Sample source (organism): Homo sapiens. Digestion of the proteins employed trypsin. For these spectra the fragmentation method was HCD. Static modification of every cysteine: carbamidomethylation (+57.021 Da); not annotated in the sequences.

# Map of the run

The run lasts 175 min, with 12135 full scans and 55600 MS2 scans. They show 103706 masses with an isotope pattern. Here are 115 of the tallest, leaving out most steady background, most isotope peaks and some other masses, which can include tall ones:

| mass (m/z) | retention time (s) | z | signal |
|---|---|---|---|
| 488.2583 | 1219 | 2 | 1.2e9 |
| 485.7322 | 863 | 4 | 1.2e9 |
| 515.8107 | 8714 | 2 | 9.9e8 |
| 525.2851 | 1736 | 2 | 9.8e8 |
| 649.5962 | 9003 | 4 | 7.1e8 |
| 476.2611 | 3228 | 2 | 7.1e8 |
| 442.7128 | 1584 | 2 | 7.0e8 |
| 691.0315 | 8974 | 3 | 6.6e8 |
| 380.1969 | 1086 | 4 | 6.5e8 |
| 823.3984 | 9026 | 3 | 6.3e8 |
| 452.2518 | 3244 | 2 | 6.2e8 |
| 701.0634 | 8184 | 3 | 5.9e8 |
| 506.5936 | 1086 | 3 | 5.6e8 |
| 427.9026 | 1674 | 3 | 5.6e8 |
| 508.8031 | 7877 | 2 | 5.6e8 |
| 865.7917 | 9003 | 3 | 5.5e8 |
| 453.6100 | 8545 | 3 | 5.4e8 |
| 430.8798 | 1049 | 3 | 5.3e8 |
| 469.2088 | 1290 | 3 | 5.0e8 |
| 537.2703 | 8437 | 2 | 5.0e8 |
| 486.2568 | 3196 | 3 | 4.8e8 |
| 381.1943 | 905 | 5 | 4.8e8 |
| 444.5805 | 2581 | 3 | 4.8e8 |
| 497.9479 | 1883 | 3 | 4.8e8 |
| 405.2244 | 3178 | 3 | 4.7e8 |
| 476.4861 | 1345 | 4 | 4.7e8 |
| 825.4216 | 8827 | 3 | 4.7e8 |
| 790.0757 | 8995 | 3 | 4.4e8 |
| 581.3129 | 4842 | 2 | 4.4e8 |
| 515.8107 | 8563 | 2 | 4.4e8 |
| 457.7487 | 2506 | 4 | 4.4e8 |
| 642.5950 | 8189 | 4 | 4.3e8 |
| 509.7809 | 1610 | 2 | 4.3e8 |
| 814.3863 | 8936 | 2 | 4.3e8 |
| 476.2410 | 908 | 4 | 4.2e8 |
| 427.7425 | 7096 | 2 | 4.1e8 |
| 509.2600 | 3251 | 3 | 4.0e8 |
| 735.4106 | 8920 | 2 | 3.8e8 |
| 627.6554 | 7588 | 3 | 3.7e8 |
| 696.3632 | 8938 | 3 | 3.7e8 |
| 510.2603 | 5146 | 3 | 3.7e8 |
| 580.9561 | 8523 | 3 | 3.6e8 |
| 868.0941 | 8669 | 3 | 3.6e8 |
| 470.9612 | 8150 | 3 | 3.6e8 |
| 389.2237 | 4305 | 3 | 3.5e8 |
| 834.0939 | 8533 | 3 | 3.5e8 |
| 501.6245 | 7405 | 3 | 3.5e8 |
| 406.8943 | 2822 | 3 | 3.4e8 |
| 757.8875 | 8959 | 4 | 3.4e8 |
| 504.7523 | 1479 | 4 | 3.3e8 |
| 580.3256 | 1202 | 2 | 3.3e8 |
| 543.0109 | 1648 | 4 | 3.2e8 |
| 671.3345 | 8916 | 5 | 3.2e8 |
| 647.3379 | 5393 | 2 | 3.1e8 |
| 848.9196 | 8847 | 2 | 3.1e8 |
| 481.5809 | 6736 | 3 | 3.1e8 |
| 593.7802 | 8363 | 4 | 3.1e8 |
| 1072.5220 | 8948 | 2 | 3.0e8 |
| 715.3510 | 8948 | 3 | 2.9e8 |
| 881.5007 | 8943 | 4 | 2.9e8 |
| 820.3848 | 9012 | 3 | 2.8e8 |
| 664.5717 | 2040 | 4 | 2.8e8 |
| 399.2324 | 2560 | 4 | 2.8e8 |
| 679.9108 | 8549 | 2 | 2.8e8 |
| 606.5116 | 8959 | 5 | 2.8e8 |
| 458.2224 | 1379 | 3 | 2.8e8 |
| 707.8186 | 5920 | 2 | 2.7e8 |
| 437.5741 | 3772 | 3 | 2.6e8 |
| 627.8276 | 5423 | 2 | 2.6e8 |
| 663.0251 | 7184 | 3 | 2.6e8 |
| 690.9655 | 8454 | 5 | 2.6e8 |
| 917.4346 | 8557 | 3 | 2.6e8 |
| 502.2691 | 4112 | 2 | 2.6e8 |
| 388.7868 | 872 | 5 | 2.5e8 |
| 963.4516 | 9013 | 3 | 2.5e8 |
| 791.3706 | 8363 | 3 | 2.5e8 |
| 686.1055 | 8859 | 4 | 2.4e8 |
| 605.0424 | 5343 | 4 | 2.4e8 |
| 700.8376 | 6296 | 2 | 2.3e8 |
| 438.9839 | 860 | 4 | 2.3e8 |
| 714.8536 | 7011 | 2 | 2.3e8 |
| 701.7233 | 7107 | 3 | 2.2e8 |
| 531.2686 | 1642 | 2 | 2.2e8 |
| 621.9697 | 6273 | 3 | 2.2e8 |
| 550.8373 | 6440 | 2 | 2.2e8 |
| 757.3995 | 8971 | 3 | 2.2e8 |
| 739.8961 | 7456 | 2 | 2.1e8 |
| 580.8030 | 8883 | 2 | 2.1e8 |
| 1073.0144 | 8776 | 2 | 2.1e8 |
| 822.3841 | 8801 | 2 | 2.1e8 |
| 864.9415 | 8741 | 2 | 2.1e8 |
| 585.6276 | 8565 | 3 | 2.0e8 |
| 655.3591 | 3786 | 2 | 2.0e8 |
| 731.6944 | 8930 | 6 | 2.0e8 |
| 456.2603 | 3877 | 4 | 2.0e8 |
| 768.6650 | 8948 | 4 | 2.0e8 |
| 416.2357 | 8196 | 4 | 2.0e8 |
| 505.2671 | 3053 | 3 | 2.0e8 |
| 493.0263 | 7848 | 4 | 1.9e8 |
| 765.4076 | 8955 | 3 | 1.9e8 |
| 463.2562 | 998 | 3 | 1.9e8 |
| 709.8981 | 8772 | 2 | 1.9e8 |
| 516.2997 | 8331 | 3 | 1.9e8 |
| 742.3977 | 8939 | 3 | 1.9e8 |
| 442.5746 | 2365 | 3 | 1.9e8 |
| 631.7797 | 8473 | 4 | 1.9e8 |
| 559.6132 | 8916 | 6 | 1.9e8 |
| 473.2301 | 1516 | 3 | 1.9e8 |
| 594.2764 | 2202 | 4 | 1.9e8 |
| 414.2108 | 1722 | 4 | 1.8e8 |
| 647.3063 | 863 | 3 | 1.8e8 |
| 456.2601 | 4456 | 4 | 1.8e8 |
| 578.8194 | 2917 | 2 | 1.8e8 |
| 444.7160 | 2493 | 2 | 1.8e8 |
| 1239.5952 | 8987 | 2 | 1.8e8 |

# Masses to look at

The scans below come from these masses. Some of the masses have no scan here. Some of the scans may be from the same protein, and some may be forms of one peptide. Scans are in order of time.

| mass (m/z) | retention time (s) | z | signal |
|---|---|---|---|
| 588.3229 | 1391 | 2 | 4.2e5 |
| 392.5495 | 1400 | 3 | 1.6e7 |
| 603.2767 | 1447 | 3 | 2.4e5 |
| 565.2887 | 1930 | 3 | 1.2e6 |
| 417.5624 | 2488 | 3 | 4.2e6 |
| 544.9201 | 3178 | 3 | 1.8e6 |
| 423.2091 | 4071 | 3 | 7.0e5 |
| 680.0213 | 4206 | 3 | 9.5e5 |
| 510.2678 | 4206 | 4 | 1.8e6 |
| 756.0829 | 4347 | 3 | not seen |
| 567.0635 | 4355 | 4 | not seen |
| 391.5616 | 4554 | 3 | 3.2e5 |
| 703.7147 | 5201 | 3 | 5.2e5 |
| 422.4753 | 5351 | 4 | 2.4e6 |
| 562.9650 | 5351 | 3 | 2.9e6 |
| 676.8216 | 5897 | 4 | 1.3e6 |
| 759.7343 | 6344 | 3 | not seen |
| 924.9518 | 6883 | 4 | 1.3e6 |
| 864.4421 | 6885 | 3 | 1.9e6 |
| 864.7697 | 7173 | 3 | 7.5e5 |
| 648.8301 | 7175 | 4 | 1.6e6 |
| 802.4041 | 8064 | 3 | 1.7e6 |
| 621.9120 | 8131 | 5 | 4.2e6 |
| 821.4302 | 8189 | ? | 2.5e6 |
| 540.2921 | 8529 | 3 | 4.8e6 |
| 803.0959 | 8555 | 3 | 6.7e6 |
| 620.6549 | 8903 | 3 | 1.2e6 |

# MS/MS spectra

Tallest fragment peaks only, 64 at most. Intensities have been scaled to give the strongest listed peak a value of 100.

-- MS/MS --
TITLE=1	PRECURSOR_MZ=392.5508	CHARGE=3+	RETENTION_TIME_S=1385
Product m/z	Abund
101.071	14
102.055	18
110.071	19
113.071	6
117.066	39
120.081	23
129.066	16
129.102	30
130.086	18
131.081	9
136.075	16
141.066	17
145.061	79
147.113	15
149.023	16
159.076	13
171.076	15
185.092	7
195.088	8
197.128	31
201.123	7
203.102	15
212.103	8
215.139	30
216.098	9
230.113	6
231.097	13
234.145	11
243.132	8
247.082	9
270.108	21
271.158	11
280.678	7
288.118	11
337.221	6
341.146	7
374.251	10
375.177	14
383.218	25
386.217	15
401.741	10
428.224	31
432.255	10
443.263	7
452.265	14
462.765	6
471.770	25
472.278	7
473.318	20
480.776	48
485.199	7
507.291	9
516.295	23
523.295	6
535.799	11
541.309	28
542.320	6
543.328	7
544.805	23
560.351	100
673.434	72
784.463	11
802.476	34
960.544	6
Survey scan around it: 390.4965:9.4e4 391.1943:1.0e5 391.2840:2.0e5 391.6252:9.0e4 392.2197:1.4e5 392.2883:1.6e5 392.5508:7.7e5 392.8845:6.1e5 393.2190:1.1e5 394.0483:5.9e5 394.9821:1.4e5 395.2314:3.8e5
What each peak is: 101.071 [internal GA-CO], 102.055 [imm. E], 117.066 [a2], 129.066 [internal GA], 129.102 [y1-H2O], 130.086 [y1-NH3], 131.081 [internal GT-CO], 141.066 [internal GT-H2O], 145.061 [b2], 147.113 [y1], 159.076 [internal GT], 201.123 [y2-NH3], 203.102 [internal TE-CO], 212.103 [internal AGT-H2O], 215.139 [internal EL-CO], 216.098 [b3], 230.113 [internal AGT], 231.097 [internal TE], 243.132 [internal EL], 270.108 [internal GTE-H2O], 280.678 [y5(2+)], 288.118 [internal GTE], 337.221 [y6(2+)], 374.251 [y3], 401.741 [y7(2+)], 443.263 [y8-H2O(2+)], 452.265 [y8(2+)], 471.770 [y9-H2O(2+)], 473.318 [y4], 480.776 [y9(2+)], 485.199 [b6-H2O], 507.291 [y10-H2O(2+)], 516.295 [y10(2+)], 535.799 [y11-H2O(2+)], 543.328 [y5-NH3], 544.805 [y11(2+)], 560.351 [y5], 673.434 [y6], 784.463 [y7-H2O], 802.476 [y7], 960.544 [y9]
Possible identities:
1) SGAGTELSVRAK | 99%
Protein: Tyrosine-protein phosphatase non-receptor type substrate 1 (SIRPA, P78324) (or a close relative)

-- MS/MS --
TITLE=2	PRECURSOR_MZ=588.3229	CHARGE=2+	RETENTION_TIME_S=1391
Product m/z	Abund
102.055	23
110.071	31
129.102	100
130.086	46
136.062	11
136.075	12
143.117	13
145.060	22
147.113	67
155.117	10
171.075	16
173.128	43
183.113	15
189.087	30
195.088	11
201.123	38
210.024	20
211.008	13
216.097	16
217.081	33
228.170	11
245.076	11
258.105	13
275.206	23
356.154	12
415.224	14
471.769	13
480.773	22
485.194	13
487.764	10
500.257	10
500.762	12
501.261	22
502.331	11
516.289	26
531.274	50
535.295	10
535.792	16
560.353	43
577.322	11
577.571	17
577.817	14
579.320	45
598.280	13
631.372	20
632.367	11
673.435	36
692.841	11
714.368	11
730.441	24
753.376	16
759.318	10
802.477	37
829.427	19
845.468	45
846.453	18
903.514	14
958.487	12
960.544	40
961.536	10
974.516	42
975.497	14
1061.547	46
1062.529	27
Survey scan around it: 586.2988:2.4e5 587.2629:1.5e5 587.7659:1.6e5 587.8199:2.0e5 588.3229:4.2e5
Same neutral mass as scan 1, at another charge and at about the same time. Shared peaks include that scan's b3, y1, y5, y6, y7, y9, y9(2+) and y10(2+).
What each peak is: 102.055 [imm. E], 129.102 [y1-H2O], 130.086 [y1-NH3], 145.060 [b2], 147.113 [y1], 201.123 [y2-NH3], 216.097 [b3], 356.154 [b5-H2O], 471.769 [y9-H2O(2+)], 480.773 [y9(2+)], 485.194 [b6-H2O], 516.289 [y10(2+)], 535.792 [y11-H2O(2+)], 560.353 [y5], 579.320 [parent-H2O(2+)], 598.280 [b7-H2O], 673.435 [y6], 802.477 [y7], 903.514 [y8], 958.487 [b10], 960.544 [y9]
Possible identities:
1) SGAGTELSVRAK | 99%
Protein: Tyrosine-protein phosphatase non-receptor type substrate 1 (SIRPA, P78324) (or a close relative)

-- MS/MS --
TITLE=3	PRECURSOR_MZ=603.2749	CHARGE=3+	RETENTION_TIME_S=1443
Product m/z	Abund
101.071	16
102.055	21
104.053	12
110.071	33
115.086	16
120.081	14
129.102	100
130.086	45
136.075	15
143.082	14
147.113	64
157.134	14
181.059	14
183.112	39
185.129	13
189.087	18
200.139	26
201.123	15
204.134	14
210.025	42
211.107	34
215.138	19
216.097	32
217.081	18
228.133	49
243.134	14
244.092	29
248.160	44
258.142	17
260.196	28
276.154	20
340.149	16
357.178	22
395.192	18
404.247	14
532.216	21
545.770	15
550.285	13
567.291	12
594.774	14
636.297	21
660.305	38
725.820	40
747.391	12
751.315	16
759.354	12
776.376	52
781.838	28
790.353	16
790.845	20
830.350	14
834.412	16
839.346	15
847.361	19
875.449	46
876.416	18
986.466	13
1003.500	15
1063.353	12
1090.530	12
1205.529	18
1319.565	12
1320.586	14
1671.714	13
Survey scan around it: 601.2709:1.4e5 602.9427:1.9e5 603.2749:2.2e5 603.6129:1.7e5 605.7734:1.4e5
What each peak is: 101.071 [imm. Q], 102.055 [imm. E], 104.053 [imm. M], 129.102 [y1-H2O], 130.086 [y1-NH3], 147.113 [y1], 200.139 [a2], 211.107 [b2-NH3], 216.097 [internal SQ], 228.133 [b2], 244.092 [internal NE], 258.142 [y2-H2O], 276.154 [y2], 340.149 [b3-NH3], 357.178 [b3], 404.247 [y3], 545.770 [y9(2+)], 594.774 [y10-NH3(2+)], 660.305 [y11(2+)], 725.820 [y12(2+)], 759.354 [y6-NH3], 776.376 [y6], 781.838 [y13-NH3(2+)], 790.353 [y13(2+)], 847.361 [y14(2+)], 875.449 [y7], 986.466 [y8-NH3], 1003.500 [y8], 1090.530 [y9]
Possible identities:
1) LNEMNDSQVNEEKEK isolated at M+1 | 99%
Protein: Zinc finger FYVE domain-containing protein 9 (ZFYVE9, O95405)

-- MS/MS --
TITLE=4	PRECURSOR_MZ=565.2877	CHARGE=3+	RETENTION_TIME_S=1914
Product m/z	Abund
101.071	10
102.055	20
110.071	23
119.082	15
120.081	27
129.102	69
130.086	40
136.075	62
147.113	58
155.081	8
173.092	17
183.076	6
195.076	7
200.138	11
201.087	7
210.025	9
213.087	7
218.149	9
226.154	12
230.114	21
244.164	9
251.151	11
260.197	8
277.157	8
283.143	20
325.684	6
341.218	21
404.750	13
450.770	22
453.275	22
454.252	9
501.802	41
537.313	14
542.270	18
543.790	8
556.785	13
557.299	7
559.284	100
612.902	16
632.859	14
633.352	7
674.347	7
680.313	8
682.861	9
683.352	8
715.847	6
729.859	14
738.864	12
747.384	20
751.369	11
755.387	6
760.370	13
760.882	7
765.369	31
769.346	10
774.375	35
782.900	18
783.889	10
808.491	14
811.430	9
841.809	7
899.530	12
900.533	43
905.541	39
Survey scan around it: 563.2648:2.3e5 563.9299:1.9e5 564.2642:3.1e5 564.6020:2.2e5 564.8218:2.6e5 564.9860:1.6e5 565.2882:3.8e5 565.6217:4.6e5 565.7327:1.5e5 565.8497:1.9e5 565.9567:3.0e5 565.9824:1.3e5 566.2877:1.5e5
What each peak is: 102.055 [a1], 120.081 [imm. F], 129.102 [y1-H2O], 130.086 [y1-NH3], 147.113 [y1], 173.092 [a2], 183.076 [b2-H2O], 200.138 [y2-H2O], 201.087 [b2], 218.149 [y2], 454.252 [y8(2+)], 559.284 [parent-H2O(3+)], 674.347 [y12-NH3(2+)], 680.313 [b12-H2O(2+)], 682.861 [y12(2+)], 729.859 [b13-H2O(2+)], 738.864 [b13(2+)], 747.384 [y13(2+)], 765.369 [b14-H2O(2+)], 769.346 [b7-H2O], 774.375 [b14(2+)], 782.900 [y14(2+)]
Possible identities:
1) EAETRAEFAERSVAK | 90%
Protein: Tropomyosin alpha-3 chain (TPM3, P06753) (or a close relative)

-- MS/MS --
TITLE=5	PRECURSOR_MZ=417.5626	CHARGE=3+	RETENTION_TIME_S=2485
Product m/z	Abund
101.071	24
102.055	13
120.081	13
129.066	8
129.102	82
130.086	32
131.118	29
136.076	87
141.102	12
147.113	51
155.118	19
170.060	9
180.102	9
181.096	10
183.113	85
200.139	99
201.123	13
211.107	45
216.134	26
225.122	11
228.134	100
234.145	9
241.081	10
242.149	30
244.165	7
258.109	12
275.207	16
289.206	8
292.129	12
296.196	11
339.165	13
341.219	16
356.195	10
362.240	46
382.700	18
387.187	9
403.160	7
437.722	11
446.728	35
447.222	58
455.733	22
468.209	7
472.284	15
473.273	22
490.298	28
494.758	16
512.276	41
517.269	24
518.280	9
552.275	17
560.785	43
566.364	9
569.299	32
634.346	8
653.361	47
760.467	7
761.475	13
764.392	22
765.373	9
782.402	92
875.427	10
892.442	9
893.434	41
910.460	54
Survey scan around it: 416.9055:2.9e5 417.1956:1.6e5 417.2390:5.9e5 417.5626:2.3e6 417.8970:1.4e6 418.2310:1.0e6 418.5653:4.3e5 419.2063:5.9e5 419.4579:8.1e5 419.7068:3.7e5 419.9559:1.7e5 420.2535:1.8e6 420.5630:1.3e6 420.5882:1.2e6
What each peak is: 101.071 [imm. Q], 200.139 [a3], 228.134 [b3], 341.219 [b4], 764.392 [y8-H2O], 765.373 [y8-NH3], 782.402 [y8], 892.442 [y9-H2O], 893.434 [y9-NH3], 910.460 [y9]
Possible identities:
1) AVGLQPAGDVNLP | 70%
2) QLQGPEKEPPK | 5%
3) other | 25%
Different peptides fit this precursor.
Protein: Outer kinetochore KNL1 complex subunit ZWINT (ZWINT, O95229), if the peptide is right

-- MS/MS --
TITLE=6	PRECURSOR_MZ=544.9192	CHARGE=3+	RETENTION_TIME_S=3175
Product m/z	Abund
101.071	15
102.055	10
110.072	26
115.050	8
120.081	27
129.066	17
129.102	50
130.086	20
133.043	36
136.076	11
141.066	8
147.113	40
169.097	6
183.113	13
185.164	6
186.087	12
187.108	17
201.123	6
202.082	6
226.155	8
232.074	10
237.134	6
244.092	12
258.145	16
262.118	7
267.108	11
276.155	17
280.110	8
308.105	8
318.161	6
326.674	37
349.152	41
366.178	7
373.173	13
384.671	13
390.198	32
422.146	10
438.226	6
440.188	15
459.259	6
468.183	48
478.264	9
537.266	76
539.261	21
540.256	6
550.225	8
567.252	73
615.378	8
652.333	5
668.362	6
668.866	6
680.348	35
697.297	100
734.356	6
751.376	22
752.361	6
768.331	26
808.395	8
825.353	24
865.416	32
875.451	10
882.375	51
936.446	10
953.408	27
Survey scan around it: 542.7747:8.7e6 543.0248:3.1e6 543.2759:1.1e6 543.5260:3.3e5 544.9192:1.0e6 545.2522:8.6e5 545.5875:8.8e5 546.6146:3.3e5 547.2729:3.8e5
What each peak is: 101.071 [internal AG-CO], 102.055 [imm. E], 110.072 [imm. H], 115.050 [internal GG], 120.081 [imm. F], 129.066 [internal AG], 129.102 [y1-H2O], 130.086 [y1-NH3], 133.043 [imm. C(cam)], 147.113 [y1], 186.087 [internal AGG], 202.082 [b2], 232.074 [internal AC], 237.134 [internal HV], 244.092 [internal NE], 258.145 [y2-H2O], 262.118 [internal FN], 267.108 [internal EH], 276.155 [y2], 280.110 [internal CF-CO], 308.105 [internal CF], 349.152 [y5(2+)], 366.178 [internal EHV], 373.173 [y3-NH3], 384.671 [y6(2+)], 390.198 [y3], 422.146 [internal CFN], 440.188 [a4], 468.183 [b4], 537.266 [y4], 550.225 [b5-NH3], 567.252 [b5], 697.297 [y5], 751.376 [b7], 768.331 [y6], 808.395 [b8], 825.353 [y7], 865.416 [b9], 882.375 [y8], 936.446 [b10], 953.408 [y9]
Possible identities:
1) SNEHVLAGGACFNEK | 99%
Protein: Zinc finger FYVE domain-containing protein 9 (ZFYVE9, O95405)

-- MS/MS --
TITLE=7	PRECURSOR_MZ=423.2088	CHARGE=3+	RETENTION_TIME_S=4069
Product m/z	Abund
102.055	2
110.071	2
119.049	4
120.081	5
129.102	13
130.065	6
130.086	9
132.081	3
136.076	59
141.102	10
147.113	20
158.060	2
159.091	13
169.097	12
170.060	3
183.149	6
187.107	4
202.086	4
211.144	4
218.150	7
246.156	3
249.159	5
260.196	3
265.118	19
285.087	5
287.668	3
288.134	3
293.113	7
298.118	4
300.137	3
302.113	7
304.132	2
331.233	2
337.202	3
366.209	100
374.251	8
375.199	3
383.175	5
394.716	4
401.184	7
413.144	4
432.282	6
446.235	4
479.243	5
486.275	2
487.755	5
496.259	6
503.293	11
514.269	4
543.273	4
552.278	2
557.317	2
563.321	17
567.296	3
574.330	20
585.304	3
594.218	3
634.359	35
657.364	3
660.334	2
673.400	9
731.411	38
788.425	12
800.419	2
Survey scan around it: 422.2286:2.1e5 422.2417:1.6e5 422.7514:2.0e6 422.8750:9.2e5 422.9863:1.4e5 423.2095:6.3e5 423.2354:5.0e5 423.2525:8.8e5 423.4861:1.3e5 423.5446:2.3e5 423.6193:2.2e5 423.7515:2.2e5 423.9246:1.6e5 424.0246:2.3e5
What each peak is: none made
Possible identities: unidentified
A peptide near this m/z would explain some peaks: IPAMTIAK [z=2] - 147.113 [y1], 211.144 [b2], 218.150 [y2], 331.233 [y3], 432.282 [y4], 514.269 [b5], 563.321 [y5], 634.359 [y6], 731.411 [y7]

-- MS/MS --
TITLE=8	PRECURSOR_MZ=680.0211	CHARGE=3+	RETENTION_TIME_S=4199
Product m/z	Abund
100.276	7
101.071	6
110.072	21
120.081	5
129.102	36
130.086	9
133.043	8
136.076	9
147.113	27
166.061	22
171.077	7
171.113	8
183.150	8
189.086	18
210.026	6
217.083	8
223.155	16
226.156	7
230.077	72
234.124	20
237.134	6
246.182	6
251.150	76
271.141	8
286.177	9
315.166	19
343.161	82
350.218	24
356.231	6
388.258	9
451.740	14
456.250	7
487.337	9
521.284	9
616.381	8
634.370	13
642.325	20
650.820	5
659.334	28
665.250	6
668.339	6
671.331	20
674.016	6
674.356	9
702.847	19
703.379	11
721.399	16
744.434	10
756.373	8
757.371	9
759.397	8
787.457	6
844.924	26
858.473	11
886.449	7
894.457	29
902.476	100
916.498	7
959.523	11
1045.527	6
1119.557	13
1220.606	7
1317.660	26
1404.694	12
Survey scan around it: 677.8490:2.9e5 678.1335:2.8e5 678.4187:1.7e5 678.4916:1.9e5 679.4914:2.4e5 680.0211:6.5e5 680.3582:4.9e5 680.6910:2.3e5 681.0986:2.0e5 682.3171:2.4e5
What each peak is: 101.071 [imm. Q], 110.072 [imm. H], 129.102 [y1-H2O], 130.086 [y1-NH3], 133.043 [imm. C(cam)], 147.113 [y1], 223.155 [a2], 237.134 [internal HV], 251.150 [b2], 271.141 [internal VGN], 315.166 [internal NIS], 350.218 [b3], 451.740 [b9-NH3(2+)], 487.337 [y4], 521.284 [b5], 616.381 [y5], 634.370 [b6], 642.325 [y17(3+)], 650.820 [y11-NH3(2+)], 659.334 [y11(2+)], 674.016 [parent-H2O(3+)], 674.356 [parent-H2O(3+) isotope], 702.847 [y12(2+)], 721.399 [b7], 744.434 [y6], 759.397 [y13(2+)], 844.924 [y15(2+)], 858.473 [y7], 894.457 [y16(2+)], 902.476 [b9-NH3], 959.523 [y8], 1119.557 [y9], 1220.606 [y10], 1317.660 [y11], 1404.694 [y12]
Possible identities:
1) LHVGNISPTCTNQELRAK | 99%
Protein: RNA-binding protein 4B (RBM4B, Q9BQ04)

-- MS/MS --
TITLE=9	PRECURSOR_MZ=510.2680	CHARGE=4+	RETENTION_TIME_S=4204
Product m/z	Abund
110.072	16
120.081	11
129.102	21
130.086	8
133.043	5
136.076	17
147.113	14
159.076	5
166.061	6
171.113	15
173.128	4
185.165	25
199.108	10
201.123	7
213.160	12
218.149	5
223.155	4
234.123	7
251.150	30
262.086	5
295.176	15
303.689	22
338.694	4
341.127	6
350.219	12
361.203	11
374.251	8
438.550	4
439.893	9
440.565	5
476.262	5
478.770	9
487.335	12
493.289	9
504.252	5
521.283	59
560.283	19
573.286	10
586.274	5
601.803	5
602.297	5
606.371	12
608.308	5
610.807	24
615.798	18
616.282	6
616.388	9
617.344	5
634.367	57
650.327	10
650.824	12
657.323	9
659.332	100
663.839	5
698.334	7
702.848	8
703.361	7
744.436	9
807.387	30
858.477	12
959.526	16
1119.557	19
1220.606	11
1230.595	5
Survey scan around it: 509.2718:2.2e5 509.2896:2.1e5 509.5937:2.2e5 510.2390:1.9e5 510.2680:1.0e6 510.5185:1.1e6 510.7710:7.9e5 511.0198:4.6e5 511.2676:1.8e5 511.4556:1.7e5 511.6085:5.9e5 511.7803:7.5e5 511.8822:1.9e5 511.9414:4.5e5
Same neutral mass as scan 8, at another charge and at about the same time. The peaks in common include scan 8's y4, y6, y7, y8, y9, y10, y11(2+) and y12(2+).
What each peak is: 110.072 [imm. H], 129.102 [y1-H2O], 130.086 [y1-NH3], 133.043 [imm. C(cam)], 147.113 [y1], 171.113 [internal PT-CO], 199.108 [internal PT], 201.123 [y2-NH3], 218.149 [y2], 223.155 [a2], 251.150 [b2], 262.086 [internal TC], 350.219 [b3], 361.203 [b7(2+)], 374.251 [y3], 439.893 [y11(3+)], 487.335 [y4], 493.289 [a5], 504.252 [b5-NH3], 521.283 [b5], 560.283 [y9(2+)], 601.803 [y10-H2O(2+)], 602.297 [y10-NH3(2+)], 606.371 [a6], 610.807 [y10(2+)], 617.344 [b6-NH3], 634.367 [b6], 650.327 [y11-H2O(2+)], 650.824 [y11-NH3(2+)], 659.332 [y11(2+)], 702.848 [y12(2+)], 744.436 [y6], 858.477 [y7], 959.526 [y8], 1119.557 [y9], 1220.606 [y10]
Possible identities:
1) LHVGNISPTCTNQELRAK | 99%
Protein: RNA-binding protein 4B (RBM4B, Q9BQ04)

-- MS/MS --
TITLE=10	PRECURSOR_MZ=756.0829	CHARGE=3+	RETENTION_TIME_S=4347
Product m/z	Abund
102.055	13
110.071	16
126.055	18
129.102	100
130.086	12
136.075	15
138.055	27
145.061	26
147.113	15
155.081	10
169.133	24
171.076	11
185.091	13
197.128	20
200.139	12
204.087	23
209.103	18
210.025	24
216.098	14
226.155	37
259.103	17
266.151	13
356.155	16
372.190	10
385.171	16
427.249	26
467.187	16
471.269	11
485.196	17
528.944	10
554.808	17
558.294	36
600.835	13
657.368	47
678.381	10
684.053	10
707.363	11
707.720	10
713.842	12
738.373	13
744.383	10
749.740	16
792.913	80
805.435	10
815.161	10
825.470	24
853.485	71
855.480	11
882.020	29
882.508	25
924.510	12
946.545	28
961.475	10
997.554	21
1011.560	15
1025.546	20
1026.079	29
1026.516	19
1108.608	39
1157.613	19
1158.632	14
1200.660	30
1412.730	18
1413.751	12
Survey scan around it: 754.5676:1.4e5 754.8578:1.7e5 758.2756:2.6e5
What each peak is: 102.055 [imm. E], 145.061 [b2], 216.098 [b3], 356.155 [b5-H2O], 427.249 [y9(2+)], 471.269 [y5], 485.196 [b6-H2O], 554.808 [y12(2+)], 558.294 [y6], 657.368 [y7], 684.053 [y21(3+)], 749.740 [parent-H2O(3+)], 825.470 [y17(2+)], 853.485 [y9], 882.020 [y18(2+)], 924.510 [y10], 946.545 [y19(2+)], 1011.560 [y11], 1108.608 [y12], 1157.613 [b12], 1412.730 [b15]
Possible identities:
1) SGAGTELSVRAKPSAPVVSGPAAR isolated at M+1 | 99%
Protein: Tyrosine-protein phosphatase non-receptor type substrate 1 (SIRPA, P78324) (or a close relative)

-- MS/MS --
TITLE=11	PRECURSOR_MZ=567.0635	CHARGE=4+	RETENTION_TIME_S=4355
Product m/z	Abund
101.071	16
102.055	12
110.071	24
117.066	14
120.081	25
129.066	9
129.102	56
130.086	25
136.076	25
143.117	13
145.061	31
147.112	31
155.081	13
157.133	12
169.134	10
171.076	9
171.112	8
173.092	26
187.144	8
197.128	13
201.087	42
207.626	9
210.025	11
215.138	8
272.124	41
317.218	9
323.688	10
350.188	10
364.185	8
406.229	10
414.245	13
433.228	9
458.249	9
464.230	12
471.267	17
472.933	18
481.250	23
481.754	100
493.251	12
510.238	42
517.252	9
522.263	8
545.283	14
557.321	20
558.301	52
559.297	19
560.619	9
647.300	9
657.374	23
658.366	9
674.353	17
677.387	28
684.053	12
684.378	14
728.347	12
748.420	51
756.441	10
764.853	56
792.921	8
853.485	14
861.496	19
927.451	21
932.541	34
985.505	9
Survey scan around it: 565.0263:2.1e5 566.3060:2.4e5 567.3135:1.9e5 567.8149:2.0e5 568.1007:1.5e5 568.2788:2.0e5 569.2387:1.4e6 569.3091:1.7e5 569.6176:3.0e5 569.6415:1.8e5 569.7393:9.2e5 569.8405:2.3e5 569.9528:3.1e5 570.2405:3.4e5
What each peak is: 102.055 [imm. E], 117.066 [a2], 145.061 [b2], 207.626 [y4(2+)], 414.245 [y4], 471.267 [y5], 558.301 [y6], 657.374 [y7], 684.053 [y21(3+)], 756.441 [y8], 853.485 [y9]
Possible identities:
1) SGAGTELSVRAKPSAPVVSGPAAR | 90%
Protein: Tyrosine-protein phosphatase non-receptor type substrate 1 (SIRPA, P78324) (or a close relative)
Probably mixed in: AEALASAIASTK [z=2] - 147.112 [y1], 201.087 [b2], 272.124 [b3], 406.229 [y4], 677.387 [y7], 748.420 [y8], 932.541 [y10]

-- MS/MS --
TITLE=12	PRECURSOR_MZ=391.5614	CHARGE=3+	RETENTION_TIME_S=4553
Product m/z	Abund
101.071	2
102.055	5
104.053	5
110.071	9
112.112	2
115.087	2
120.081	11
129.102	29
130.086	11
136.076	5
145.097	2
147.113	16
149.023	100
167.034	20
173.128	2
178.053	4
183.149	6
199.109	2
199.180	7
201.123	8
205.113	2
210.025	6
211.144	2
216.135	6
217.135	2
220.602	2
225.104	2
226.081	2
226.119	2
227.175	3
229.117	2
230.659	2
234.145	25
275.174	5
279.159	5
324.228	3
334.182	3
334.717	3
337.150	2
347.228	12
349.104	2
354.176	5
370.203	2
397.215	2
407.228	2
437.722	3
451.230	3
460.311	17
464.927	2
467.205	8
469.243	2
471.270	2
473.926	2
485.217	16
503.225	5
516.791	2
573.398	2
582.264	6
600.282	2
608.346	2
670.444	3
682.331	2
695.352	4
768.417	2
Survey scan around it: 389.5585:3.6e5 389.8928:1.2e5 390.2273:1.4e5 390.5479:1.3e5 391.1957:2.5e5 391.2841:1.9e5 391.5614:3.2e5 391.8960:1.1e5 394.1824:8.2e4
What each peak is: 102.055 [a1], 104.053 [imm. M], 129.102 [y1-H2O], 130.086 [y1-NH3], 147.113 [y1], 216.135 [y2-H2O], 226.081 [b2-H2O], 230.659 [y4(2+)], 234.145 [y2], 324.228 [internal PIL], 347.228 [y3], 354.176 [b3-H2O], 460.311 [y4], 485.217 [b4-H2O], 503.225 [b4], 573.398 [y5], 582.264 [b5-H2O], 600.282 [b5], 670.444 [y6], 695.352 [b6-H2O]
Possible identities:
1) ENKMPILISK | 99%
Protein: Alpha-1-syntrophin (SNTA1, Q13424) (or a close relative)

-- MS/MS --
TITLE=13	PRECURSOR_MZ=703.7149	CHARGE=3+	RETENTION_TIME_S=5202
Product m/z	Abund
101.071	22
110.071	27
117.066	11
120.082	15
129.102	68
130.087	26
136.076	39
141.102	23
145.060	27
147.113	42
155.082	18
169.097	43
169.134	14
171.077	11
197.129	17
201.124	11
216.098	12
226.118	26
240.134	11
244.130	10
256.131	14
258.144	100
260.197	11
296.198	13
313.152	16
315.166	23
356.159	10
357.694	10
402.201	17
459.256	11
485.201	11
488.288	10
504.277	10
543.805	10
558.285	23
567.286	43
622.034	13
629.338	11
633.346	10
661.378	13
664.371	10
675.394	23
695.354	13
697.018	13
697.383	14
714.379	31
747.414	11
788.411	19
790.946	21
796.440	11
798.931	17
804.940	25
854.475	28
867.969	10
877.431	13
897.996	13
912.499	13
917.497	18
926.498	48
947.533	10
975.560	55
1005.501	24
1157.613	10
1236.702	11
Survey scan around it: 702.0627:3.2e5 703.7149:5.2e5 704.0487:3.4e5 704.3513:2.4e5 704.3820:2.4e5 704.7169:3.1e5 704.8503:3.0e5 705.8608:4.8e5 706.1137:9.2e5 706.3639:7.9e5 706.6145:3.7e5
Compared with scan 11, this peptide measures about 156.10 Da lighter. The peaks in common include scan 11's b2. Moved by the same mass: that scan's y4 to 258.144 (y3 here), y5 to 315.166 (y4 here), y6 to 402.201 (y5 here), y9 to 697.383 (y8 here).
What each peak is: 117.066 [a2], 145.060 [b2], 216.098 [b3], 226.118 [internal GPA], 240.134 [y3-H2O], 244.130 [internal VSG], 256.131 [internal PSA], 258.144 [y3], 296.198 [internal PVV], 313.152 [internal SGPA], 315.166 [y4], 356.159 [b5-H2O], 402.201 [y5], 485.201 [b6-H2O], 697.383 [y8], 747.414 [y16(2+)], 796.440 [b17-NH3(2+)], 804.940 [b17(2+)], 854.475 [b18(2+)], 897.996 [b19(2+)], 917.497 [b20-H2O(2+)], 926.498 [b20(2+)], 947.533 [y20(2+)], 1157.613 [b12]
Possible identities:
1) SGAGTELSVRAKPSAPVVSGPAA | 90%
Protein: Tyrosine-protein phosphatase non-receptor type substrate 1 (SIRPA, P78324) (or a close relative)

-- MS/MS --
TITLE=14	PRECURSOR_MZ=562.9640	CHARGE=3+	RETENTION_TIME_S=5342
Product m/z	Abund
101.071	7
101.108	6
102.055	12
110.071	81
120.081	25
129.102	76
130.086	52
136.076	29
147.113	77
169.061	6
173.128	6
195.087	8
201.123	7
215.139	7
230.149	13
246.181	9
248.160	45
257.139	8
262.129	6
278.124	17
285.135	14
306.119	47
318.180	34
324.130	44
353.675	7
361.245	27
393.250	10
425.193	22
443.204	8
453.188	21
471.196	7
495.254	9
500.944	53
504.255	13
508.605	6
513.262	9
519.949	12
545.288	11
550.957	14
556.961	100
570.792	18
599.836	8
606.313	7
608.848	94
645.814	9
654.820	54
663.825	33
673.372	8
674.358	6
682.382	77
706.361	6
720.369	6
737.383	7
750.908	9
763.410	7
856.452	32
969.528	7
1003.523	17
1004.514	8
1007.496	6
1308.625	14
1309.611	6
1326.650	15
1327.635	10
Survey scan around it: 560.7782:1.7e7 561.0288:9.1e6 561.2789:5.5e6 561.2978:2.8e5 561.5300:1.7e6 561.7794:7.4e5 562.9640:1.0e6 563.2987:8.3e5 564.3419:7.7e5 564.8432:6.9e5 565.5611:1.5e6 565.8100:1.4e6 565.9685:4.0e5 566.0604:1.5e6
What each peak is: 101.108 [imm. K], 102.055 [a1], 110.071 [imm. H], 120.081 [imm. F], 129.102 [y1-H2O], 130.086 [y1-NH3], 147.113 [y1], 169.061 [b2-H2O], 173.128 [internal VT-CO], 195.087 [internal GH], 201.123 [internal VT], 215.139 [internal LT], 230.149 [y2-H2O], 248.160 [y2], 257.139 [internal HF-CO], 285.135 [internal HF], 306.119 [b3-H2O], 324.130 [b3], 353.675 [b6-H2O(2+)], 361.245 [y3], 443.204 [a4], 453.188 [b4-H2O], 471.196 [b4], 500.944 [y13(3+)], 504.255 [b9-H2O(2+)], 513.262 [b9(2+)], 519.949 [y14(3+)], 545.288 [y5-H2O], 556.961 [parent-H2O(3+)], 606.313 [b11(2+)], 608.848 [y11(2+)], 654.820 [b12-H2O(2+)], 663.825 [b12(2+)], 673.372 [y12-H2O(2+)], 682.382 [y12(2+)], 720.369 [b13(2+)], 750.908 [y13(2+)], 1007.496 [b9-H2O], 1308.625 [b12-H2O], 1309.611 [b12-NH3], 1326.650 [b12]
Possible identities:
1) EGHFPRVTTVSDLTK | 99%
Protein: Tyrosine-protein phosphatase non-receptor type substrate 1 (SIRPA, P78324) (or a close relative)

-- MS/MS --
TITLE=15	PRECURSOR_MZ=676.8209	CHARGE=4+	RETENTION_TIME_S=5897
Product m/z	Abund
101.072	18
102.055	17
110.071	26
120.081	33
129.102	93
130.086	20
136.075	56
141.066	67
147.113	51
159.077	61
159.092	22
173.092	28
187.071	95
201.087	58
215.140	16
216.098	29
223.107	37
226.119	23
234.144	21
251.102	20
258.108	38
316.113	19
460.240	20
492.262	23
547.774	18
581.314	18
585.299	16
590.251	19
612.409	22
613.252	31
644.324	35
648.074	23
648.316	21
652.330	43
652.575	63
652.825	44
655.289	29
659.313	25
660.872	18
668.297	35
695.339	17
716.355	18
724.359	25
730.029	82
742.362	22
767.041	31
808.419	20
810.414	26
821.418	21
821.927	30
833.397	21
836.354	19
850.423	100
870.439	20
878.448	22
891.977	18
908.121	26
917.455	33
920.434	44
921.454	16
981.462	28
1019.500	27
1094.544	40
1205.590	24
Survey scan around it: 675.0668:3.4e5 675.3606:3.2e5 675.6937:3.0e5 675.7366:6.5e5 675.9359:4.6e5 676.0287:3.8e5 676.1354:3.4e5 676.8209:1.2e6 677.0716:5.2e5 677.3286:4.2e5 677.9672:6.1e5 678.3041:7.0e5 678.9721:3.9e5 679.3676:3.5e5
What each peak is: 101.072 [imm. Q], 102.055 [imm. E], 110.071 [imm. H], 129.102 [y1-H2O], 130.086 [y1-NH3], 147.113 [y1], 159.077 [a2], 159.092 [imm. W], 187.071 [b2], 234.144 [y2], 258.108 [b3], 316.113 [internal DAE], 613.252 [b6], 730.029 [y18(3+)], 742.362 [internal PQEHIH], 917.455 [y15(2+)], 920.434 [y8], 1019.500 [y9], 1094.544 [y18(2+)], 1205.590 [y10]
Possible identities:
1) ADAEEPQEHIHIQWVDDDKNVSK isolated at M+1 | 90%
Protein: Zinc finger FYVE domain-containing protein 9 (ZFYVE9, O95405)

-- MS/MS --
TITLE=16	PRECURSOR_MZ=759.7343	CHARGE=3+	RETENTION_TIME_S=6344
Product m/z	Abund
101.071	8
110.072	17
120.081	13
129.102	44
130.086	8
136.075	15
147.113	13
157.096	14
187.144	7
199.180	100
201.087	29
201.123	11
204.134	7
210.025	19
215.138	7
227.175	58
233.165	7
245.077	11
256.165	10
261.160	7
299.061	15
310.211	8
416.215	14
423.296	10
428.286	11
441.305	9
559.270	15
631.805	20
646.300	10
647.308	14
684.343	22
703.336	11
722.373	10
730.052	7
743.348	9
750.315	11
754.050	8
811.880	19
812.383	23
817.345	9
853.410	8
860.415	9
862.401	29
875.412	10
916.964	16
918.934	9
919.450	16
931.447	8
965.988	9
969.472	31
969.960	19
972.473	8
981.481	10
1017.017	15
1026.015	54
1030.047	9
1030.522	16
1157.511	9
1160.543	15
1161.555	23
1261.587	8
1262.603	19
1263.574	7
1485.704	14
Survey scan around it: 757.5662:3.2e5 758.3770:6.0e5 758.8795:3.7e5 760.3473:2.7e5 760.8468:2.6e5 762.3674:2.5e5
What each peak is: 110.072 [imm. H], 136.075 [imm. Y], 187.144 [internal LT-CO], 199.180 [a2], 201.087 [y2-H2O], 215.138 [internal LT], 227.175 [b2], 423.296 [b4-H2O], 441.305 [b4], 684.343 [y18(3+)], 743.348 [y13(2+)], 754.050 [parent-NH3(3+)], 811.880 [y14(2+)], 812.383 [y14(2+) isotope], 853.410 [y15-H2O(2+)], 862.401 [y15(2+)], 918.934 [y16(2+)], 965.988 [b17(2+)], 969.472 [y17(2+)], 1017.017 [y18-H2O(2+)], 1026.015 [y18(2+)], 1030.047 [b18(2+)], 1157.511 [y9], 1485.704 [y13]
Possible identities:
1) LILTLTHGTAVCTRTYEKEA | 90%
Protein: Fatty acid-binding protein, heart (FABP3, P05413)

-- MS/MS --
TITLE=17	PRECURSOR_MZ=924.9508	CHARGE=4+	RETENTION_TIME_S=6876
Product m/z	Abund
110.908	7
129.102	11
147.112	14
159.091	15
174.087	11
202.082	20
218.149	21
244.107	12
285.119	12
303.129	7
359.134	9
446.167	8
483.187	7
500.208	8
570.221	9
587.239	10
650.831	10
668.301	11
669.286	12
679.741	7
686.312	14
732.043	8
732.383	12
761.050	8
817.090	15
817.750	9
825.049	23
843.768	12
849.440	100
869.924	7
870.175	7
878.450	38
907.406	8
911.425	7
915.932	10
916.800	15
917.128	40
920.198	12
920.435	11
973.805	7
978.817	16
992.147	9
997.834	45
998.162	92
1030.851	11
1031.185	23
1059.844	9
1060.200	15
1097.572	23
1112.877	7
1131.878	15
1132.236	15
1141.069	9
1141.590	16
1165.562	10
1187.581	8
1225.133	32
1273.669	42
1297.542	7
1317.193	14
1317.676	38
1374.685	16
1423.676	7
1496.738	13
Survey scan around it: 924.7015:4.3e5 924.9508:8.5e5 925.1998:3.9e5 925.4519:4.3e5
What each peak is: 129.102 [y1-H2O], 147.112 [y1], 159.091 [imm. W], 174.087 [a2], 202.082 [b2], 218.149 [y2], 244.107 [internal GW], 285.119 [b3-H2O], 303.129 [b3], 359.134 [internal GWD], 446.167 [internal GWDS], 500.208 [b6-H2O], 587.239 [b7-H2O], 650.831 [y12(2+)], 686.312 [b8-H2O], 732.043 [y20(3+)], 732.383 [y20(3+) isotope], 761.050 [y21(3+)], 817.090 [y23(3+)], 849.440 [y24(3+)], 878.450 [y25(3+)], 916.800 [y26(3+)], 917.128 [y26(3+) isotope], 920.198 [parent-NH3(4+)], 978.817 [y27(3+)], 997.834 [y28(3+)], 998.162 [y28(3+) isotope], 1030.851 [y29(3+)], 1031.185 [y29(3+) isotope], 1059.844 [y30(3+)], 1097.572 [y20(2+)], 1141.069 [y21(2+)], 1225.133 [y23(2+)], 1273.669 [y24(2+)], 1317.193 [y25(2+)], 1374.685 [y26(2+)]
Possible identities:
1) NSTGGTSVGWDSPPASPLQRQPSSPGPTPRNFSEAK isolated at M+2 | 90%
Protein: Alpha-1-syntrophin (SNTA1, Q13424)

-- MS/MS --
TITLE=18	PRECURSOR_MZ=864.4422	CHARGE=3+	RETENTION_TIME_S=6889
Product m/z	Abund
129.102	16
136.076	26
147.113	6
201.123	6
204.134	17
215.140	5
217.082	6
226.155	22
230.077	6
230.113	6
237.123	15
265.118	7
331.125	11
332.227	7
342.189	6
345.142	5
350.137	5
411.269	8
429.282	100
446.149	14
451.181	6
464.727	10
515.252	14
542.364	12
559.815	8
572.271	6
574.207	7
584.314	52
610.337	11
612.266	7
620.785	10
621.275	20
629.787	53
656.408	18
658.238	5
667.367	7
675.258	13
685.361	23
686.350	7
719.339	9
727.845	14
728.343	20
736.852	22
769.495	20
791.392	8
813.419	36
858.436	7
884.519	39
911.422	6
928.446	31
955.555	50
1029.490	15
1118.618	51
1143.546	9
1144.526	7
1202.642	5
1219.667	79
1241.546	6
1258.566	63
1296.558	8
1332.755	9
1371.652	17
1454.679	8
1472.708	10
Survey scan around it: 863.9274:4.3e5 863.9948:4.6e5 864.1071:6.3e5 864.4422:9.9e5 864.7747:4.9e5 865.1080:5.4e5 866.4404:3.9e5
What each peak is: 129.102 [y1-H2O], 136.076 [imm. Y], 147.113 [y1], 204.134 [y2], 215.140 [internal IT], 217.082 [internal DT], 226.155 [internal PK], 230.077 [internal ND], 230.113 [internal TQ], 237.123 [internal TY-CO], 265.118 [internal TY], 331.125 [internal DTN], 332.227 [y3], 342.189 [b3], 345.142 [internal TQD], 350.137 [internal YAD], 411.269 [y4-H2O], 429.282 [y4], 446.149 [internal DTND], 451.181 [internal TYAD], 464.727 [b8(2+)], 515.252 [b9(2+)], 542.364 [y5], 559.815 [y10(2+)], 572.271 [b10(2+)], 584.314 [b5], 610.337 [y11(2+)], 620.785 [b11-H2O(2+)], 621.275 [b11-NH3(2+)], 629.787 [b11(2+)], 656.408 [y6], 685.361 [b6], 727.845 [b13-H2O(2+)], 728.343 [b13-NH3(2+)], 736.852 [b13(2+)], 769.495 [y7], 813.419 [b7], 858.436 [parent-NH3(3+)], 884.519 [y8], 911.422 [b16(2+)], 928.446 [b8], 955.555 [y9], 1029.490 [b9], 1118.618 [y10], 1143.546 [b10], 1202.642 [y11-NH3], 1219.667 [y11], 1241.546 [b11-NH3], 1258.566 [b11], 1332.755 [y12], 1371.652 [b12], 1454.679 [b13-H2O], 1472.708 [b13]
Possible identities:
1) NAREITQDTNDITYADLNLPKGK isolated at M+1 | 99%
Protein: Tyrosine-protein phosphatase non-receptor type substrate 1 (SIRPA, P78324)

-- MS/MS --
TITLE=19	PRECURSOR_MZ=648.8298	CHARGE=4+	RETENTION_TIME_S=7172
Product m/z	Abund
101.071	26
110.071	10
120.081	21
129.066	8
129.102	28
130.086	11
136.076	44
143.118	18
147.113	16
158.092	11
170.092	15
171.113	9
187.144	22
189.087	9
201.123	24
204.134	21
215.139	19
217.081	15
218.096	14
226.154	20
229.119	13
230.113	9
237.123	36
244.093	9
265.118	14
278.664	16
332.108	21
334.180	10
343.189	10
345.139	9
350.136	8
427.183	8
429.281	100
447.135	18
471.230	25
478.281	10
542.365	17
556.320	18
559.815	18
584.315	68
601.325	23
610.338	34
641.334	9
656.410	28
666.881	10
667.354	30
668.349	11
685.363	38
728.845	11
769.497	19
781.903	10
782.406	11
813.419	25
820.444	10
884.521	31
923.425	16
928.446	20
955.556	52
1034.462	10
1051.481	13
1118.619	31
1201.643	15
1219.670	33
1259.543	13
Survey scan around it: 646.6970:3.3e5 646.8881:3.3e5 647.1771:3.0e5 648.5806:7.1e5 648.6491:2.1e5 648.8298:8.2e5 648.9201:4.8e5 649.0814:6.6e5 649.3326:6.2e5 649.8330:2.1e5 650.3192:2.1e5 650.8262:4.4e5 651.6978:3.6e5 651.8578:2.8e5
What each peak is: 101.071 [imm. Q], 129.102 [y1-H2O], 130.086 [y1-NH3], 136.076 [imm. Y], 147.113 [y1], 158.092 [a2], 187.144 [internal IT-CO], 189.087 [internal DT-CO], 201.123 [internal DI-CO], 204.134 [y2], 215.139 [internal IT], 217.081 [internal DT], 226.154 [internal PK], 229.119 [internal DI], 230.113 [internal TQ], 237.123 [internal TY-CO], 244.093 [internal QD], 265.118 [internal TY], 332.108 [internal DTN(deam)], 334.180 [b6-H2O(2+)], 343.189 [b6(2+)], 345.139 [internal TQD], 350.136 [internal YAD], 429.281 [y4], 447.135 [internal DTN(deam)D], 471.230 [b4], 478.281 [y9(2+)], 542.365 [y5], 556.320 [a5], 559.815 [y10(2+)], 584.315 [b5], 601.325 [y11-H2O(2+)], 610.338 [y11(2+)], 656.410 [y6], 666.881 [y12(2+)], 667.354 [b6-H2O], 685.363 [b6], 769.497 [y7], 781.903 [y14(2+)], 782.406 [y14(2+) isotope], 813.419 [b7], 884.521 [y8], 928.446 [b8], 955.556 [y9], 1118.619 [y10], 1201.643 [y11-H2O], 1219.670 [y11], 1259.543 [b11]
Possible identities:
1) NAREITQDTN(deam)DITYADLNLPKGK isolated at M+1 | 90%
Protein: Tyrosine-protein phosphatase non-receptor type substrate 1 (SIRPA, P78324)

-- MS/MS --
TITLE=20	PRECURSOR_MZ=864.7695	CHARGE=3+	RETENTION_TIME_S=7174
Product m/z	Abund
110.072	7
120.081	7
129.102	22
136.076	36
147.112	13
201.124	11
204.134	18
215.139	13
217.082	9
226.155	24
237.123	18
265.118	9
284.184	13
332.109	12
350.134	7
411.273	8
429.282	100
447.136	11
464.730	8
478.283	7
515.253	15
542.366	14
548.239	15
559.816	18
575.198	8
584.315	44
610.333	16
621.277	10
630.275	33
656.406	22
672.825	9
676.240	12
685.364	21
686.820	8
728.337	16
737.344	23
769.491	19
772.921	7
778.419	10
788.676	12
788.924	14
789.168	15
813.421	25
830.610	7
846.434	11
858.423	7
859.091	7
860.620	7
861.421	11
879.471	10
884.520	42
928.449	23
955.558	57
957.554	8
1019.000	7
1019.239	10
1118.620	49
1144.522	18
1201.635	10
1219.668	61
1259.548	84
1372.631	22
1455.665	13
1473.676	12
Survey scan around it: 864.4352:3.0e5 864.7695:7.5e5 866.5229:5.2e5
What each peak is: 129.102 [y1-H2O], 136.076 [imm. Y], 147.112 [y1], 204.134 [y2], 215.139 [internal IT], 217.082 [internal DT], 226.155 [internal PK], 237.123 [internal TY-CO], 265.118 [internal TY], 332.109 [internal DTN(deam)], 350.134 [internal YAD], 411.273 [y4-H2O], 429.282 [y4], 447.136 [internal DTN(deam)D], 464.730 [b8(2+)], 478.283 [y9(2+)], 515.253 [b9(2+)], 542.366 [y5], 559.816 [y10(2+)], 584.315 [b5], 610.333 [y11(2+)], 621.277 [b11-H2O(2+)], 630.275 [b11(2+)], 656.406 [y6], 685.364 [b6], 686.820 [b12(2+)], 728.337 [b13-H2O(2+)], 737.344 [b13(2+)], 769.491 [y7], 813.421 [b7], 884.520 [y8], 928.449 [b8], 955.558 [y9], 1118.620 [y10], 1144.522 [b10], 1219.668 [y11], 1259.548 [b11], 1372.631 [b12], 1455.665 [b13-H2O], 1473.676 [b13]
Possible identities:
1) NAREITQDTN(deam)DITYADLNLPKGK isolated at M+1 | 90%
Protein: Tyrosine-protein phosphatase non-receptor type substrate 1 (SIRPA, P78324)

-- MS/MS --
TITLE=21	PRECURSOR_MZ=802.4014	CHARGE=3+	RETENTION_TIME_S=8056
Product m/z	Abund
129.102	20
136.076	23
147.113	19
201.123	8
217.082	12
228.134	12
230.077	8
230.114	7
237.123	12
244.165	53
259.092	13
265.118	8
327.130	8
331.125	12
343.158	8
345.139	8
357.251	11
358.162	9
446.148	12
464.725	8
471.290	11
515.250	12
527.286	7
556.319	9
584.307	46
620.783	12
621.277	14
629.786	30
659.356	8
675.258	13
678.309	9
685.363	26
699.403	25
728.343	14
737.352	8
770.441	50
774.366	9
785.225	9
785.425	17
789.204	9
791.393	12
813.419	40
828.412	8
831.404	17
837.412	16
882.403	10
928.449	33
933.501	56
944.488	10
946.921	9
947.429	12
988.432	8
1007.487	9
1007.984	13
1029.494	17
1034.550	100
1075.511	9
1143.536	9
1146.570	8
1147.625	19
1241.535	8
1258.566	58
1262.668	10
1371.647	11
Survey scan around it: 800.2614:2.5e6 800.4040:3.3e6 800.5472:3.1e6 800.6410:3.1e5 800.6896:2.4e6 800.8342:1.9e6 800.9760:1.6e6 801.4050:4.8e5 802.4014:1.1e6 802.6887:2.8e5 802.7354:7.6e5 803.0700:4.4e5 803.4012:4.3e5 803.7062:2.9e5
What each peak is: 129.102 [y1-H2O], 136.076 [imm. Y], 147.113 [y1], 217.082 [internal DT], 228.134 [internal LN], 230.077 [internal ND], 230.114 [internal TQ], 237.123 [internal TY-CO], 244.165 [y2], 265.118 [internal TY], 327.130 [internal TQD-H2O], 331.125 [internal DTN], 343.158 [internal NDI], 345.139 [internal TQD], 357.251 [y3], 446.148 [internal DTND], 464.725 [b8(2+)], 471.290 [y4], 515.250 [b9(2+)], 556.319 [a5], 584.307 [b5], 620.783 [b11-H2O(2+)], 621.277 [b11-NH3(2+)], 629.786 [b11(2+)], 685.363 [b6], 699.403 [y6], 728.343 [b13-NH3(2+)], 770.441 [y7], 785.425 [a7], 813.419 [b7], 928.449 [b8], 933.501 [y8], 1029.494 [b9], 1034.550 [y9], 1143.536 [b10], 1147.625 [y10], 1241.535 [b11-NH3], 1258.566 [b11], 1262.668 [y11], 1371.647 [b12]
Possible identities:
1) NAREITQDTNDITYADLNLPK | 99%
Protein: Tyrosine-protein phosphatase non-receptor type substrate 1 (SIRPA, P78324)

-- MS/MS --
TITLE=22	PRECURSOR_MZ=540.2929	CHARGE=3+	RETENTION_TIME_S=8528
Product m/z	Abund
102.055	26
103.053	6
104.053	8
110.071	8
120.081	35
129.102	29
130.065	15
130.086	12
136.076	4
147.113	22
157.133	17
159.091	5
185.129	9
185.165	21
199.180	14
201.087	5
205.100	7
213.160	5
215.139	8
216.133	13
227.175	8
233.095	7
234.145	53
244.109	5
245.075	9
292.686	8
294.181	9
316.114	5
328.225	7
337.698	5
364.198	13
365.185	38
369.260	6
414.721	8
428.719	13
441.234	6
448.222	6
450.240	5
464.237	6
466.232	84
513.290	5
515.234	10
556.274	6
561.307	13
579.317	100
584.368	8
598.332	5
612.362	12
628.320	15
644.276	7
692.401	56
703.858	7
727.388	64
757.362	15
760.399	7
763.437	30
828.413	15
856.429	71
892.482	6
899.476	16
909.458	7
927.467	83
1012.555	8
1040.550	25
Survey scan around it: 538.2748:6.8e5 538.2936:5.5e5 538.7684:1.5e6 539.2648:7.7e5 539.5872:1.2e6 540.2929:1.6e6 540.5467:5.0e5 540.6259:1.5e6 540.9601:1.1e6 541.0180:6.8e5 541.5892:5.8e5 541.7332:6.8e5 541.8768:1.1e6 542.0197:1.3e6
What each peak is: 102.055 [imm. E], 104.053 [imm. M], 129.102 [y1-H2O], 130.086 [y1-NH3], 147.113 [y1], 157.133 [internal AL-CO], 159.091 [imm. W], 185.129 [internal AL], 185.165 [a2], 199.180 [internal LL-CO], 201.087 [internal EA], 205.100 [internal TM-CO], 213.160 [b2], 215.139 [internal LT], 216.133 [y2-H2O], 227.175 [internal LL], 233.095 [internal TM], 234.145 [y2], 244.109 [internal GW], 245.075 [internal DE], 316.114 [internal DEA], 328.225 [internal LLT], 337.698 [y6-H2O(2+)], 364.198 [b6(2+)], 365.185 [y3], 369.260 [b3], 428.719 [b7(2+)], 448.222 [y4-H2O], 464.237 [b8(2+)], 466.232 [y4], 513.290 [internal IRGW], 515.234 [internal RGWD], 561.307 [y5-H2O], 579.317 [y5], 584.368 [a5], 612.362 [b5], 692.401 [y6], 703.858 [y12(2+)], 727.388 [b6], 760.399 [y13(2+)], 763.437 [y7], 856.429 [b7], 892.482 [y8], 899.476 [a8], 909.458 [b8-H2O], 927.467 [b8], 1012.555 [a9], 1040.550 [b9]
Possible identities:
1) VIRGWDEALLTMSK | 99%
Protein: Peptidyl-prolyl cis-trans isomerase FKBP3 (FKBP3, Q00688)

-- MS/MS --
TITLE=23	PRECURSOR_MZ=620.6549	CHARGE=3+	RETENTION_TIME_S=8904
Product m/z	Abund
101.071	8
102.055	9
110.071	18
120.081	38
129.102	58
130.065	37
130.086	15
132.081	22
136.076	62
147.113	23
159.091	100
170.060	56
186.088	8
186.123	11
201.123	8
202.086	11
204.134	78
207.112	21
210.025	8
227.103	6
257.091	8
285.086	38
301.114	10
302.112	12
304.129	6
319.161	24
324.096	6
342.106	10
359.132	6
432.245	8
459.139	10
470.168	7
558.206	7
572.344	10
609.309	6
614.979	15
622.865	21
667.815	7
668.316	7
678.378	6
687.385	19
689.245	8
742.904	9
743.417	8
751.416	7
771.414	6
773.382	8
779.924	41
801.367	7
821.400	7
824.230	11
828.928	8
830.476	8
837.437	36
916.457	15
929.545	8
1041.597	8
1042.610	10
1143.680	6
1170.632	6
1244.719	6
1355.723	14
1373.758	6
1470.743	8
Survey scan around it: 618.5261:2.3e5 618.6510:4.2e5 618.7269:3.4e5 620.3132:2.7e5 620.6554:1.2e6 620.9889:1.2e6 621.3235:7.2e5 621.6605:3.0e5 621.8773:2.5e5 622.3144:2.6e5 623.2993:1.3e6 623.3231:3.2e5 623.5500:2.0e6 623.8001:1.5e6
What each peak is: 101.071 [imm. Q], 102.055 [imm. E], 129.102 [y1-H2O], 130.086 [y1-NH3], 147.113 [y1], 159.091 [imm. W], 186.088 [internal GQ], 186.123 [y2-H2O], 204.134 [y2], 301.114 [internal DGQ], 302.112 [b2], 319.161 [y3], 359.132 [b3], 432.245 [y4], 470.168 [b4-NH3], 572.344 [y10(2+)], 614.979 [parent-NH3(3+)], 622.865 [y11(2+)], 678.378 [y12-H2O(2+)], 687.385 [y12(2+)], 742.904 [y13-NH3(2+)], 751.416 [y13(2+)], 771.414 [b13(2+)], 779.924 [y14(2+)], 828.928 [b14(2+)], 830.476 [y7], 837.437 [y15(2+)], 929.545 [y8], 1042.610 [y9], 1143.680 [y10], 1244.719 [y11], 1373.758 [y12]
Possible identities:
1) WDGQETTLVRELIDGK | 99%
Protein: Fatty acid-binding protein, heart (FABP3, P05413)

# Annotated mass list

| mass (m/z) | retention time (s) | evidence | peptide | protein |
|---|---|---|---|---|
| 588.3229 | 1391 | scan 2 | SGAGTELSVRAK | SIRPA (or a close relative) |
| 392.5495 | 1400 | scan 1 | SGAGTELSVRAK | SIRPA (or a close relative) |
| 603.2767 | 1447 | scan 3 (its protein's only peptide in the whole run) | LNEMNDSQVNEEKEK isolated at M+1 | ZFYVE9 (rests on one peptide) |
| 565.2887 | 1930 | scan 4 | EAETRAEFAERSVAK | TPM3 (or a close relative) |
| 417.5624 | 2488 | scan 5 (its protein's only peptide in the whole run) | AVGLQPAGDVNLP (uncertain) | ZWINT, if the peptide is right (rests on one peptide) |
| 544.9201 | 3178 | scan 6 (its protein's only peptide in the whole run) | SNEHVLAGGACFNEK | ZFYVE9 (rests on one peptide) |
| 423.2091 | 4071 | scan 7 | unassigned | - |
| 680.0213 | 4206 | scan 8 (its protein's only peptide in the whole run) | LHVGNISPTCTNQELRAK | RBM4B (rests on one peptide) |
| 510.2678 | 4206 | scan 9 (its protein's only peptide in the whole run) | LHVGNISPTCTNQELRAK | RBM4B (rests on one peptide) |
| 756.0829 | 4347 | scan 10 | SGAGTELSVRAKPSAPVVSGPAAR isolated at M+1 | SIRPA (or a close relative) |
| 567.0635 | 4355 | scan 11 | SGAGTELSVRAKPSAPVVSGPAAR | SIRPA (or a close relative) |
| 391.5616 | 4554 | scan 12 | ENKMPILISK | SNTA1 (or a close relative) |
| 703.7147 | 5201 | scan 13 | SGAGTELSVRAKPSAPVVSGPAA | SIRPA (or a close relative) |
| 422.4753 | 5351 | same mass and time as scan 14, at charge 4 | EGHFPRVTTVSDLTK | SIRPA (or a close relative) |
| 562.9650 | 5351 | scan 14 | EGHFPRVTTVSDLTK | SIRPA (or a close relative) |
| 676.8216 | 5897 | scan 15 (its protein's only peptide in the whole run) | ADAEEPQEHIHIQWVDDDKNVSK isolated at M+1 | ZFYVE9 (rests on one peptide) |
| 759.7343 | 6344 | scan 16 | LILTLTHGTAVCTRTYEKEA | FABP3 |
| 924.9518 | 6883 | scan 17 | NSTGGTSVGWDSPPASPLQRQPSSPGPTPRNFSEAK isolated at M+2 | SNTA1 |
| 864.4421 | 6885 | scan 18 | NAREITQDTNDITYADLNLPKGK isolated at M+1 | SIRPA |
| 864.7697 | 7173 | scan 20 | NAREITQDTN(deam)DITYADLNLPKGK isolated at M+1 | SIRPA |
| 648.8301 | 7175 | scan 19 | NAREITQDTN(deam)DITYADLNLPKGK isolated at M+1 | SIRPA |
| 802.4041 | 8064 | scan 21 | NAREITQDTNDITYADLNLPK | SIRPA |
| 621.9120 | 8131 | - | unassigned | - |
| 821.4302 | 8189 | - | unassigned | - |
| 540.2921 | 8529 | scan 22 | VIRGWDEALLTMSK | FKBP3 |
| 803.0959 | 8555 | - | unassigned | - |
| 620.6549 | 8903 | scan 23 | WDGQETTLVRELIDGK | FABP3 |

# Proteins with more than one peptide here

- Scans 1, 2, 10, 11, 13, 14, 18, 19, 20 and 21: 6 peptides of Tyrosine-protein phosphatase non-receptor type substrate 1 (SIRPA, P78324). These scans cover residues 84-98, 136-159 and 416-438 of its 504 residues. 4 of the peptides could also come from a close relative.
- Scans 3, 6 and 15: 3 peptides of Zinc finger FYVE domain-containing protein 9 (ZFYVE9, O95405). These scans cover residues 407-421, 1154-1168 and 1255-1277 of its 1425 residues.
- Scans 12 and 17: 2 peptides of Alpha-1-syntrophin (SNTA1, Q13424). These scans cover residues 107-116 and 178-213 of its 505 residues. 1 of the peptides could also come from a close relative.
- Scans 16 and 23: 2 peptides of Fatty acid-binding protein, heart (FABP3, P05413). These scans cover residues 98-133 of its 133 residues.